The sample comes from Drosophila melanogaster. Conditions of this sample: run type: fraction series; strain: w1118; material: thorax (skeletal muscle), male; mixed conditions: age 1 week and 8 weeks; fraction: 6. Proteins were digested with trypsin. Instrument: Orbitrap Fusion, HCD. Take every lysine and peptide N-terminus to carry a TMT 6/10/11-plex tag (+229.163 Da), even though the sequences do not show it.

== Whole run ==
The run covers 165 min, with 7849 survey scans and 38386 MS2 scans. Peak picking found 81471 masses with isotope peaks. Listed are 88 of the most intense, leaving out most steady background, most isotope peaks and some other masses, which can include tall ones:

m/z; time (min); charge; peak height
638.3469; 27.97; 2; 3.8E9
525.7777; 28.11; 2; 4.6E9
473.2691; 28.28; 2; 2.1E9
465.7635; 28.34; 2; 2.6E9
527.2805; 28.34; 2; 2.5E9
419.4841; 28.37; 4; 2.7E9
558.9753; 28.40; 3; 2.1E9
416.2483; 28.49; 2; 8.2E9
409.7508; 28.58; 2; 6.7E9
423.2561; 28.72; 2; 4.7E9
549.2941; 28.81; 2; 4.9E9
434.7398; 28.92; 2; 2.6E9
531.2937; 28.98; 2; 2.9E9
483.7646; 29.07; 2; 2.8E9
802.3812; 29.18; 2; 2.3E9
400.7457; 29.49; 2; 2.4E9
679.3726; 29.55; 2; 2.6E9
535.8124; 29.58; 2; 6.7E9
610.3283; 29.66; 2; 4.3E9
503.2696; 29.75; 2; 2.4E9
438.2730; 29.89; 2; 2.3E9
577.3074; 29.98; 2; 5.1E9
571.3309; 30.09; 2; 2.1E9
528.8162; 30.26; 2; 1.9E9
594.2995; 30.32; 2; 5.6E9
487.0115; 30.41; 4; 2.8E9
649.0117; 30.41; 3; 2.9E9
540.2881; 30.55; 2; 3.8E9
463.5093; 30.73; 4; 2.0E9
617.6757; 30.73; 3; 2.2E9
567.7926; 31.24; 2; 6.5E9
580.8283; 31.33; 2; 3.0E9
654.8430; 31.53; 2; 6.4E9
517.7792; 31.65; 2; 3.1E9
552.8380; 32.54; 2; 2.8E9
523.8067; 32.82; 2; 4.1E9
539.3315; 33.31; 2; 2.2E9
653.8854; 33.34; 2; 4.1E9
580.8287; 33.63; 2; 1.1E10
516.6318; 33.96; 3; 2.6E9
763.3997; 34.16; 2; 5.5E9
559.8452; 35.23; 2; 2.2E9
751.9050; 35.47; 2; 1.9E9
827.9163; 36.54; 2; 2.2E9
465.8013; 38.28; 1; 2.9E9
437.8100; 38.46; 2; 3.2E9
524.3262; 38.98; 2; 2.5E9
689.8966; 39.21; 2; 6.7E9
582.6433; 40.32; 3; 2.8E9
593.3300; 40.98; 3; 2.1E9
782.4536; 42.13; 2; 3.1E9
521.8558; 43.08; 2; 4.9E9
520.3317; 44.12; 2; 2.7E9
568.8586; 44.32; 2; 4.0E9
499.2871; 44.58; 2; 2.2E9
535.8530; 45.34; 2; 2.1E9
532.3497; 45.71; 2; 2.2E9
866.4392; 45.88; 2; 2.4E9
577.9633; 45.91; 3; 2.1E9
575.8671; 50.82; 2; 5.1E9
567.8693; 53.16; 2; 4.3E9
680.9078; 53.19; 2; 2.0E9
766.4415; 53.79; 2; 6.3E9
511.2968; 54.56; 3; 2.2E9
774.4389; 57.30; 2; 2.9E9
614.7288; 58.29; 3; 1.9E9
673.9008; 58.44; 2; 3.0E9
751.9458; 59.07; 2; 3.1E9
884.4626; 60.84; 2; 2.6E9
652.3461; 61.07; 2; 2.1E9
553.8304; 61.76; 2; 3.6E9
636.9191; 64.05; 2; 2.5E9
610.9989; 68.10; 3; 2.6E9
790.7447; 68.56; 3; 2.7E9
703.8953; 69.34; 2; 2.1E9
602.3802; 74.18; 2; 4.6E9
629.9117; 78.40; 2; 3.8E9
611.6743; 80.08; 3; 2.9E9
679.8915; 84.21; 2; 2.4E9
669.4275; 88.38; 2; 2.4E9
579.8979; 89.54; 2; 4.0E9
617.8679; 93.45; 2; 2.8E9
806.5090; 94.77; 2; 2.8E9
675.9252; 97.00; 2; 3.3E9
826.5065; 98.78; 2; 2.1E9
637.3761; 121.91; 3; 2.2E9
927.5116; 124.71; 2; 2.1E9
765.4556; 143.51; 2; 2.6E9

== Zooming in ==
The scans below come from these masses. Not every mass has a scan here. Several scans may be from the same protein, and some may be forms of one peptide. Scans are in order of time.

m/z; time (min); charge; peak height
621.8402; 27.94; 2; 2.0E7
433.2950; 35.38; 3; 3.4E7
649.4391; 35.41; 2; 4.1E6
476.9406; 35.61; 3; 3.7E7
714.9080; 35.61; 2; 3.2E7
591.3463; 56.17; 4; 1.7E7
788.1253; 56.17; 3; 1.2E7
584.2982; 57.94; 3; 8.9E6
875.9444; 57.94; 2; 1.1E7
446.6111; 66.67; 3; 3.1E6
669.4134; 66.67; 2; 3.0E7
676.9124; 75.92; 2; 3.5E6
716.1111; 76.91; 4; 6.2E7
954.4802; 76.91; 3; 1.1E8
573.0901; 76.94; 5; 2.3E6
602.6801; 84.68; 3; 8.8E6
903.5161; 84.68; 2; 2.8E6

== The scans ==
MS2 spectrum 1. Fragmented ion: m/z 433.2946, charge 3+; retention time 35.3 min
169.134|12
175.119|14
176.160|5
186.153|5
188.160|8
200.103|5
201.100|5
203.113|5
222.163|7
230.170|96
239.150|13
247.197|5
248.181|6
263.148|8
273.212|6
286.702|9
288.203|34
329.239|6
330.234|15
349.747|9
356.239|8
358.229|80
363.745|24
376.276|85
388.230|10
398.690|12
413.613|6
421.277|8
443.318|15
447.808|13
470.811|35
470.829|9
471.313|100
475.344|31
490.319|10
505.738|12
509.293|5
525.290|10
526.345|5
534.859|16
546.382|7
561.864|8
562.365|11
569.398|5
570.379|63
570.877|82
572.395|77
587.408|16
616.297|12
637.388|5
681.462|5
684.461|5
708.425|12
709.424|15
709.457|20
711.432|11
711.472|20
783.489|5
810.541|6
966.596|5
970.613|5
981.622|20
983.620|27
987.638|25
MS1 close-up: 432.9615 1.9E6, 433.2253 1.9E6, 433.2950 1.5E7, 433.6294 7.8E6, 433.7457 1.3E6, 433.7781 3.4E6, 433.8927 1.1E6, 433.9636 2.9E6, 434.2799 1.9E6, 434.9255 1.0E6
Likeliest peptide: QIVRPVK, very high
Source protein: Probable malonyl-CoA-acyl carrier protein transacylase, mitochondrial (beg, Q8T3L6)
Fragment annotation: 230.170: tag ion, 286.702: y3^2+, 330.234: a1, 356.239: y4-NH3^2+, 358.229: b1, 363.745: b4^2+, 376.276: y1, 443.318: a2, 470.829: y6^2+, 471.313: b2, 475.344: y2, 570.379: b3, 572.395: y3, 709.457: b4-NH3, 711.472: y4-NH3, 810.541: y5-NH3

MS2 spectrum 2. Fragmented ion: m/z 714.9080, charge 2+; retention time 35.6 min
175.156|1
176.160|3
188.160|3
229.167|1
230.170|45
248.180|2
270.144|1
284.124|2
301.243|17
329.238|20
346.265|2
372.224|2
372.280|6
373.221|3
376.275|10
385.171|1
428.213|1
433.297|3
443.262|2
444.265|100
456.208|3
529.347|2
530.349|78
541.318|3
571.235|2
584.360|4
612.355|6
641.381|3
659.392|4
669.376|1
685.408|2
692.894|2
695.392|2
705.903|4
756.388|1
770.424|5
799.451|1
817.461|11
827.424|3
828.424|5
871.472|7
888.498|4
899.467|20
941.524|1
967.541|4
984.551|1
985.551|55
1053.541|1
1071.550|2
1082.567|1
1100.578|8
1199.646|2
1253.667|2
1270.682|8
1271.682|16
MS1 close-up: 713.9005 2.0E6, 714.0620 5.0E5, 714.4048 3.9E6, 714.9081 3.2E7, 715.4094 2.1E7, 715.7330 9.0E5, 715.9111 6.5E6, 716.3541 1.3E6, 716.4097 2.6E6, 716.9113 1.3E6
Likeliest peptide: VDPATGEPGK, very high
Source protein: FAM172 family protein homolog CG10038 (CG10038, Q95RN0)
Fragment annotation: 230.170: tag ion, 270.144: int. PAT, 284.124: int. DPA, 301.243: a1, 329.238: b1, 376.275: y1, 385.171: int. DPAT, 433.297: y2, 444.265: b2, 456.208: int. PATGE, 530.349: y3, 541.318: b3, 584.360: a4, 612.355: b4, 641.381: y4-H2O, 659.392: y4, 695.392: b5-H2O, 705.903: prec-H2O^2+, 770.424: b6, 799.451: y6-H2O, 817.461: y6, 871.472: y7-NH3, 888.498: y7, 899.467: b7, 967.541: y8-H2O, 985.551: y8, 1053.541: b9, 1082.567: y9-H2O, 1100.578: y9

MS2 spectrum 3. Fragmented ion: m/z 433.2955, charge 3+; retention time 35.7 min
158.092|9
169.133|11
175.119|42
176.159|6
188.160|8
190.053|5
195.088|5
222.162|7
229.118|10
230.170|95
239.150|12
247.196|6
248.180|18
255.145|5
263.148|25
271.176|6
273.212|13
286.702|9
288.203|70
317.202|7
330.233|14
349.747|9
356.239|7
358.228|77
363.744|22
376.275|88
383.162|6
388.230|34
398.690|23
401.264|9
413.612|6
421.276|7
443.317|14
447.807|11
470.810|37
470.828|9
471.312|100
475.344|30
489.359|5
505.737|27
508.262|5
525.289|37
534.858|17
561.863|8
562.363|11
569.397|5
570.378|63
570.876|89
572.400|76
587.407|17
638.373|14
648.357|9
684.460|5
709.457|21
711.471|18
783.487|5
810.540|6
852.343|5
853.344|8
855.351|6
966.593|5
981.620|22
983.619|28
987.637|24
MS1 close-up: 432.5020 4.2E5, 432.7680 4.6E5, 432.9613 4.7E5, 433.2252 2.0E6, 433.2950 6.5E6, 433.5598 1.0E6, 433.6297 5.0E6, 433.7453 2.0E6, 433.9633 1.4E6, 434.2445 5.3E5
Same precursor as scan 1 and at about the same time. Recurring here: scan 1's b2, b3, b4^2+, y1, y2, y3, y3^2+ and y6^2+.
Likeliest peptide: QIVRPVK, very high
Source protein: Probable malonyl-CoA-acyl carrier protein transacylase, mitochondrial (beg, Q8T3L6)
Fragment annotation: 230.170: tag ion, 286.702: y3^2+, 330.233: a1, 356.239: y4-NH3^2+, 358.228: b1, 363.744: b4^2+, 376.275: y1, 443.317: a2, 470.828: y6^2+, 471.312: b2, 475.344: y2, 570.378: b3, 572.400: y3, 709.457: b4-NH3, 711.471: y4-NH3, 810.540: y5-NH3

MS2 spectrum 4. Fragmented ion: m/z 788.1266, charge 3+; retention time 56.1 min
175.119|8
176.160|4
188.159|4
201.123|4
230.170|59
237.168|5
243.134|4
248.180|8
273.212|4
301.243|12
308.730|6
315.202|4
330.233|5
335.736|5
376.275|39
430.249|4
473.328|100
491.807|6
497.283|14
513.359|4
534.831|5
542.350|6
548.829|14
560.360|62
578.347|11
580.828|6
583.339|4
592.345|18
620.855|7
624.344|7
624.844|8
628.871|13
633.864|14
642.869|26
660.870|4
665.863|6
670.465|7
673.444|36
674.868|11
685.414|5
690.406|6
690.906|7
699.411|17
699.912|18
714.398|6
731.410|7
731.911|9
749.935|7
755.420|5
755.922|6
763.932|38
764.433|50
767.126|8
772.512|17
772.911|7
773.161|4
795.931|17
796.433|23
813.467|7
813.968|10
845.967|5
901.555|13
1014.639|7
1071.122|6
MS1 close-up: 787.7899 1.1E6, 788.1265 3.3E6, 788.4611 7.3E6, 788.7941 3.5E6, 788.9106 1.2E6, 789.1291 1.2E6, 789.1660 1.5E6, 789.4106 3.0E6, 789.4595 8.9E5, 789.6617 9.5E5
Likeliest peptide: M[+15.9949]KPTNNSTLEVISPK, very high
Source protein: Inositol-3-phosphate synthase (Inos, O97477)
Fragment annotation: 230.170: tag ion, 237.168: y2^2+, 376.275: y1, 473.328: y2, 542.350: y3-H2O, 560.360: y3, 580.828: b6^2+, 624.344: b7^2+, 624.844: b7^2+ iso1, 665.863: b8-H2O^2+, 670.465: b2-CH4SO, 673.444: y4, 674.868: b8^2+, 731.410: b9^2+, 731.911: b9^2+ iso1, 772.512: y5, 795.931: b10^2+, 796.433: b10^2+ iso1, 901.555: y6, 1014.639: y7

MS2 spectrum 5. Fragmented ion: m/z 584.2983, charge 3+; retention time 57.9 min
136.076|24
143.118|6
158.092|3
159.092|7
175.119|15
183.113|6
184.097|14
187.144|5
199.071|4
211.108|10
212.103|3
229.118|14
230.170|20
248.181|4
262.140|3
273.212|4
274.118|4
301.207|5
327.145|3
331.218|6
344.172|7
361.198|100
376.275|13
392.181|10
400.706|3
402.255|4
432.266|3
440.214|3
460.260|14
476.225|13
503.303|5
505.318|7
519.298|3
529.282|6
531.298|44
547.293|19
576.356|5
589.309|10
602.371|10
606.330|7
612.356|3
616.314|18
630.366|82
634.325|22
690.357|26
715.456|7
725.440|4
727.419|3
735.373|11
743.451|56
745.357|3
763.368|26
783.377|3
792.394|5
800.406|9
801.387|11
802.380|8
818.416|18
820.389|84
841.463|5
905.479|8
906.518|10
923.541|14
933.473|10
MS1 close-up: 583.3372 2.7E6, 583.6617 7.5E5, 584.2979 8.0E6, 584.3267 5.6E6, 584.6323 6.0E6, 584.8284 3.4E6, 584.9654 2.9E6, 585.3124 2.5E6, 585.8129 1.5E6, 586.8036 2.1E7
Likeliest peptide: TESSEGLQTIDWR, very high
Source protein: Signal recognition particle subunit SRP68 (Srp68, Q9VSS2)
Fragment annotation: 158.092: y1-NH3, 159.092: imm(W), 175.119: y1, 229.118: int. ID, 230.170: tag ion, 331.218: b1, 344.172: y2-NH3, 361.198: y2, 400.706: y6-H2O^2+, 432.266: a2, 460.260: b2, 476.225: y3, 519.298: a3, 529.282: b3-H2O, 547.293: b3, 589.309: y4, 606.330: a4, 616.314: b4-H2O, 634.325: b4, 690.357: y5, 735.373: a5, 745.357: b5-H2O, 763.368: b5, 792.394: a6, 800.406: y6-H2O, 801.387: y6-NH3, 802.380: b6-H2O, 818.416: y6, 820.389: b6, 905.479: a7, 933.473: b7

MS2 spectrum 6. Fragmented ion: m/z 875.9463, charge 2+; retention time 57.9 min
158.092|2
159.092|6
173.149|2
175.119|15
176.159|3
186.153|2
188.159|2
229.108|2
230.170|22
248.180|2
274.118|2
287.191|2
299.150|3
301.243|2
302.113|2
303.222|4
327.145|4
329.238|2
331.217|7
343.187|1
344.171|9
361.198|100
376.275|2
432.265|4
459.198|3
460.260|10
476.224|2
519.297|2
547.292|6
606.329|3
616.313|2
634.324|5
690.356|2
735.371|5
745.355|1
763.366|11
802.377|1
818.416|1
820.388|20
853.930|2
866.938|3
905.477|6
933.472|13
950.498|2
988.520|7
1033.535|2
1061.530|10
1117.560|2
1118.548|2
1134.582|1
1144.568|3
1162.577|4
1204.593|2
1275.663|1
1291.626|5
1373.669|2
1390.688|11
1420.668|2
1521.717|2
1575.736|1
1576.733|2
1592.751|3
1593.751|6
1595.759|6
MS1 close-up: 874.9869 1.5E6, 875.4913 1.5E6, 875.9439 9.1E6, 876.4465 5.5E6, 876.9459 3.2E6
The same neutral mass as scan 5, at another charge and at about the same time. Shared peaks include scan 5's b5, b6, b7, y1, y2, y3, y5 and y6.
Likeliest peptide: TESSEGLQTIDWR, very high
Source protein: Signal recognition particle subunit SRP68 (Srp68, Q9VSS2)
Fragment annotation: 158.092: y1-NH3, 159.092: imm(W), 175.119: y1, 230.170: tag ion, 274.118: int. DW-CO, 302.113: int. DW, 303.222: a1, 331.217: b1, 343.187: y2-H2O, 344.171: y2-NH3, 361.198: y2, 432.265: a2, 459.198: y3-NH3, 460.260: b2, 476.224: y3, 519.297: a3, 547.292: b3, 606.329: a4, 616.313: b4-H2O, 634.324: b4, 690.356: y5, 735.371: a5, 745.355: b5-H2O, 763.366: b5, 802.377: b6-H2O, 818.416: y6, 820.388: b6, 866.938: prec-H2O^2+, 905.477: a7, 933.472: b7, 988.520: y8, 1033.535: a8, 1061.530: b8, 1117.560: y9, 1134.582: a9, 1144.568: b9-H2O, 1162.577: b9, 1204.593: y10, 1275.663: b10, 1291.626: y11, 1373.669: b11-NH3, 1390.688: b11, 1420.668: y12

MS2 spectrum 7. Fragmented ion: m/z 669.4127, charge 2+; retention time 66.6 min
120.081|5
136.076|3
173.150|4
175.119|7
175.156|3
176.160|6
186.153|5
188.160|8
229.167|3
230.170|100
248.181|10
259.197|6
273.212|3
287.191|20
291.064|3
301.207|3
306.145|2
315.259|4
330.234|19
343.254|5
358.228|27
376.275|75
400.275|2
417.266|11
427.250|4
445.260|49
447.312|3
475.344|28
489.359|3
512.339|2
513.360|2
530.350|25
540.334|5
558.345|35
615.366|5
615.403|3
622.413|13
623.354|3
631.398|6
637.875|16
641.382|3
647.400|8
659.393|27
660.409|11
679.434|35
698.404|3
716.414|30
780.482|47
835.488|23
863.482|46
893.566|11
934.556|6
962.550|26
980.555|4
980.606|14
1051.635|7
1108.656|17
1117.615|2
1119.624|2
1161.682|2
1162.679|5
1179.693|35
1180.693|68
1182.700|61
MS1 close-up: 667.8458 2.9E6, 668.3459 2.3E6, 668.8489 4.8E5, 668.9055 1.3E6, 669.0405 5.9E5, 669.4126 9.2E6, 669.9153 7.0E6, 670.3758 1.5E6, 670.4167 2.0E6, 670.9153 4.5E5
Likeliest peptide: GASITGFVK, very high
Source protein: Signal recognition particle subunit SRP68 (Srp68, Q9VSS2)
Fragment annotation: 120.081: imm(F), 230.170: tag ion, 259.197: a1, 287.191: b1, 306.145: int. TGF, 330.234: a2, 358.228: b2, 376.275: y1, 417.266: a3, 427.250: b3-H2O, 445.260: b3, 475.344: y2, 530.350: a4, 540.334: b4-H2O, 558.345: b4, 622.413: y3, 631.398: a5, 641.382: b5-H2O, 659.393: b5, 660.409: prec-H2O^2+, 679.434: y4, 698.404: b6-H2O, 716.414: b6, 780.482: y5, 835.488: a7, 863.482: b7, 893.566: y6, 934.556: a8, 962.550: b8, 980.606: y7, 1051.635: y8

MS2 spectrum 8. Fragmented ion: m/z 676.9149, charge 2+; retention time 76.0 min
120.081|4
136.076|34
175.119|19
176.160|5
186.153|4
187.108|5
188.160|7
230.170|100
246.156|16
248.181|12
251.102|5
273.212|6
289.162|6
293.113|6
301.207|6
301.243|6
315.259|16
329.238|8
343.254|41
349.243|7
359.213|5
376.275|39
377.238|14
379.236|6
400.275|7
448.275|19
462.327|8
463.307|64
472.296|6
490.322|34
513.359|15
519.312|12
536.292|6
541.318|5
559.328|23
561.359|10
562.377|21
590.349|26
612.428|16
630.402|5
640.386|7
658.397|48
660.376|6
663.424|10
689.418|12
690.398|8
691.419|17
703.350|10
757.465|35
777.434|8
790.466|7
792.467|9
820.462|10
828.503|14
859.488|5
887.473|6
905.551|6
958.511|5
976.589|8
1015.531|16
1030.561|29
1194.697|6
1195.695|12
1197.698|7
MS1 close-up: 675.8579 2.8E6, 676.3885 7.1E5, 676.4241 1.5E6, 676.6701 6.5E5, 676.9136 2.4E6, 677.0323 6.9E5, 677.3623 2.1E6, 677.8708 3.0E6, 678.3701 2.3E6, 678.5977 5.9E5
Likeliest peptide: FAIESISK, very high
Source protein: Queuine tRNA-ribosyltransferase accessory subunit 2 (CG3434, Q9VSZ6)
Fragment annotation: 120.081: imm(F), 230.170: tag ion, 349.243: a1, 376.275: y1, 377.238: b1, 448.275: b2, 463.307: y2, 561.359: b3, 663.424: y4, 690.398: b4, 777.434: b5, 792.467: y5, 905.551: y6, 976.589: y7

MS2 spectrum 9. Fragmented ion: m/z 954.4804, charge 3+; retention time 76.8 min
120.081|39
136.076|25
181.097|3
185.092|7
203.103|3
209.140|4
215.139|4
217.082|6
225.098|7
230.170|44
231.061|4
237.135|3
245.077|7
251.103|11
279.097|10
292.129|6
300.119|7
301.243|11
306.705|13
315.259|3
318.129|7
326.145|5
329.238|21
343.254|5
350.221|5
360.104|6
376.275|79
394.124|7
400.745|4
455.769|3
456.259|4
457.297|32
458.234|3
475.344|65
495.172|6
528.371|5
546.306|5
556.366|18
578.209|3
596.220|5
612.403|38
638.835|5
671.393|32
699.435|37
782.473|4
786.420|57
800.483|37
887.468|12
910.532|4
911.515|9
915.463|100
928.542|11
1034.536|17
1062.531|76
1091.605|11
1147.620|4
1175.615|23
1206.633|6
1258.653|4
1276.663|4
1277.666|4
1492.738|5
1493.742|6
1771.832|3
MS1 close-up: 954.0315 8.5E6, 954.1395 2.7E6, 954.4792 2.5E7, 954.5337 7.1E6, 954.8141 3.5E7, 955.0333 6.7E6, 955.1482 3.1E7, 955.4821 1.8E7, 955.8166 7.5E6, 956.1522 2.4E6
Likeliest peptide: VQVDDEFITTDYDYQTSHVK, very high
Source protein: Inositol-3-phosphate synthase (Inos, O97477)
Fragment annotation: 120.081: imm(F), 136.076: imm(Y), 185.092: int. TT-H2O, 203.103: int. TT, 209.140: int. HV-CO, 215.139: int. IT, 217.082: int. TD, 225.098: int. SH, 230.170: tag ion, 231.061: int. DD, 237.135: int. HV, 245.077: int. DE, 251.103: int. DY-CO, 279.097: int. DY, 292.129: int. YQ, 300.119: int. TTD-H2O, 301.243: a1, 306.705: y3^2+, 318.129: int. TTD, 326.145: int. TSH, 329.238: b1, 350.221: y4^2+, 360.104: int. DDE, 376.275: y1, 394.124: int. DYD, 400.745: y5^2+, 455.769: y6-H2O^2+, 456.259: y6-NH3^2+, 457.297: b2, 475.344: y2, 495.172: int. TDYD, 528.371: a3, 546.306: y7^2+, 556.366: b3, 612.403: y3, 671.393: b4, 699.435: y4, 782.473: y5-H2O, 786.420: b5, 800.483: y5, 887.468: a6, 910.532: y6-H2O, 911.515: y6-NH3, 915.463: b6, 928.542: y6, 1034.536: a7, 1062.531: b7, 1091.605: y7, 1147.620: a8, 1175.615: b8, 1206.633: y8, 1258.653: b9-H2O, 1276.663: b9, 1277.666: b9 iso1, 1492.738: b11, 1493.742: b11 iso1

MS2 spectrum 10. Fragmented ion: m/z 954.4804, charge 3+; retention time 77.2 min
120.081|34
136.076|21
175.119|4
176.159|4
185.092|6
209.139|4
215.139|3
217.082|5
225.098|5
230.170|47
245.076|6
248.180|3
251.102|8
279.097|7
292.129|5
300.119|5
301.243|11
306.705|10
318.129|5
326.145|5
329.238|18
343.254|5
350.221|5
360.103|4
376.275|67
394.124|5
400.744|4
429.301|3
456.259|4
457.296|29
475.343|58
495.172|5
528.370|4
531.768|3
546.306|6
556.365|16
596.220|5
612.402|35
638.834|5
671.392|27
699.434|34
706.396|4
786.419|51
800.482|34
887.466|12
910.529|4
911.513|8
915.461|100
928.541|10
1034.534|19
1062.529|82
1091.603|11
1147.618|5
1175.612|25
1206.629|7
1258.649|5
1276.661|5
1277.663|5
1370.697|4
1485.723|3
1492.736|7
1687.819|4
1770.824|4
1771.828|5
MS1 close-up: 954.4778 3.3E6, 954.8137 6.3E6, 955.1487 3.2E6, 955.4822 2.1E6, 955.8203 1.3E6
The same precursor as scan 9 and at about the same time. Shared peaks include scan 9's y4, y4^2+, y5, y5^2+, y6, y7, y7^2+ and y8.
Likeliest peptide: VQVDDEFITTDYDYQTSHVK, very high
Source protein: Inositol-3-phosphate synthase (Inos, O97477)
Fragment annotation: 120.081: imm(F), 136.076: imm(Y), 215.139: int. IT, 217.082: int. TD, 225.098: int. SH, 230.170: tag ion, 245.076: int. DE, 251.102: int. DY-CO, 279.097: int. DY, 292.129: int. YQ, 300.119: int. TTD-H2O, 301.243: a1, 306.705: y3^2+, 318.129: int. TTD, 326.145: int. TSH, 329.238: b1, 350.221: y4^2+, 360.103: int. DDE, 376.275: y1, 394.124: int. DYD, 400.744: y5^2+, 429.301: a2, 456.259: y6-NH3^2+, 457.296: b2, 475.343: y2, 495.172: int. TDYD, 528.370: a3, 546.306: y7^2+, 556.365: b3, 612.402: y3, 671.392: b4, 699.434: y4, 786.419: b5, 800.482: y5, 887.466: a6, 910.529: y6-H2O, 911.513: y6-NH3, 915.461: b6, 928.541: y6, 1034.534: a7, 1062.529: b7, 1091.603: y7, 1147.618: a8, 1175.612: b8, 1206.629: y8, 1258.649: b9-H2O, 1276.661: b9, 1277.663: b9 iso1, 1492.736: b11, 1770.824: b13, 1771.828: b13 iso1

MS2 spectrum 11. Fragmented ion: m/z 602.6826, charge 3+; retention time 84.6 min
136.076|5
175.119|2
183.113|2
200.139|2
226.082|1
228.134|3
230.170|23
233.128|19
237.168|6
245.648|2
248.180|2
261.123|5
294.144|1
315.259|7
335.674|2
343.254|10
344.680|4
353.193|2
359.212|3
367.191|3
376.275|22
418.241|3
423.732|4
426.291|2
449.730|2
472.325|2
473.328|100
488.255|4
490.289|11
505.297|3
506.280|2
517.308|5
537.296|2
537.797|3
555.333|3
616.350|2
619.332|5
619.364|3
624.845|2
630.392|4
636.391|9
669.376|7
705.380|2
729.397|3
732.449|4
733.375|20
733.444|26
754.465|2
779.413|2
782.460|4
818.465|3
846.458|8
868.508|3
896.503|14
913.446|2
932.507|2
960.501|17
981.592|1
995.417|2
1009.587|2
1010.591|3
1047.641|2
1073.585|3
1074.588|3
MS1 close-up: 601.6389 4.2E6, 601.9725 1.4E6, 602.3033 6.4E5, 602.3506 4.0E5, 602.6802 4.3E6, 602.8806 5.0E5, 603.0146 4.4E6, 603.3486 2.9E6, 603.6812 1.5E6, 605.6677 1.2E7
Likeliest peptide: IM[+15.9949]ENLNLPYPK, high
Source protein: Persulfide dioxygenase ETHE1, mitochondrial (CG30022;CG30023, Q86PD3)
Fragment annotation: 136.076: imm(Y), 200.139: int. NL-CO, 228.134: int. NL, 230.170: tag ion, 233.128: int. PY-CO, 237.168: y2^2+, 261.123: int. PY, 315.259: a1, 343.254: b1, 376.275: y1, 426.291: b2-CH4SO, 473.328: y2, 490.289: b2, 555.333: b3-CH4SO, 619.332: b3, 619.364: y3-NH3, 636.391: y3, 669.376: b4-CH4SO, 705.380: a4, 733.375: b4, 733.444: y4, 782.460: b5-CH4SO, 818.465: a5, 846.458: b5, 896.503: b6-CH4SO, 932.507: a6, 960.501: b6, 1009.587: b7-CH4SO, 1010.591: b7-CH4SO iso1, 1073.585: b7, 1074.588: b7 iso1

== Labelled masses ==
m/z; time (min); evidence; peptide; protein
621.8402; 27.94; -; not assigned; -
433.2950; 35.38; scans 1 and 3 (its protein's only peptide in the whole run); QIVRPVK; beg (rests on one peptide)
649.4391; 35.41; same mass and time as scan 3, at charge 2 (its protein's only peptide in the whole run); QIVRPVK; beg (rests on one peptide)
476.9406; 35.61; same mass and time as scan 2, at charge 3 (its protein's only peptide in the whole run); VDPATGEPGK; CG10038 (rests on one peptide)
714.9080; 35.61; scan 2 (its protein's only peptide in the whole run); VDPATGEPGK; CG10038 (rests on one peptide)
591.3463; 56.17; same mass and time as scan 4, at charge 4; M[+15.9949]KPTNNSTLEVISPK; Inos
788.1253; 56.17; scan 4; M[+15.9949]KPTNNSTLEVISPK; Inos
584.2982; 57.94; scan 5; TESSEGLQTIDWR; Srp68
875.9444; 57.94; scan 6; TESSEGLQTIDWR; Srp68
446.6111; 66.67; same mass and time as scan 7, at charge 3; GASITGFVK; Srp68
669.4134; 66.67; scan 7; GASITGFVK; Srp68
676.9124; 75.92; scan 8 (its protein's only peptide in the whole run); FAIESISK; CG3434 (rests on one peptide)
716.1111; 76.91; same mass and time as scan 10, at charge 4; VQVDDEFITTDYDYQTSHVK; Inos
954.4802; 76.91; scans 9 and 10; VQVDDEFITTDYDYQTSHVK; Inos
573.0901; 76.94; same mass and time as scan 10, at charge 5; VQVDDEFITTDYDYQTSHVK; Inos
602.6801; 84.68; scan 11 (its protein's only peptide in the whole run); IM[+15.9949]ENLNLPYPK; Persulfide dioxygenase ETHE1, mitochondrial (Q86PD3) (rests on one peptide)
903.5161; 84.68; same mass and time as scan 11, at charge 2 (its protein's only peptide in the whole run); IM[+15.9949]ENLNLPYPK; Persulfide dioxygenase ETHE1, mitochondrial (Q86PD3) (rests on one peptide)

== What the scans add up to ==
- Scans 4, 9 and 10: 2 peptides of Inositol-3-phosphate synthase (Inos, O97477). These scans cover residues 1-35 of its 565 residues.
- Scans 5, 6 and 7: 2 peptides of Signal recognition particle subunit SRP68 (Srp68, Q9VSS2). These scans cover residues 259-271 and 585-593 of its 604 residues.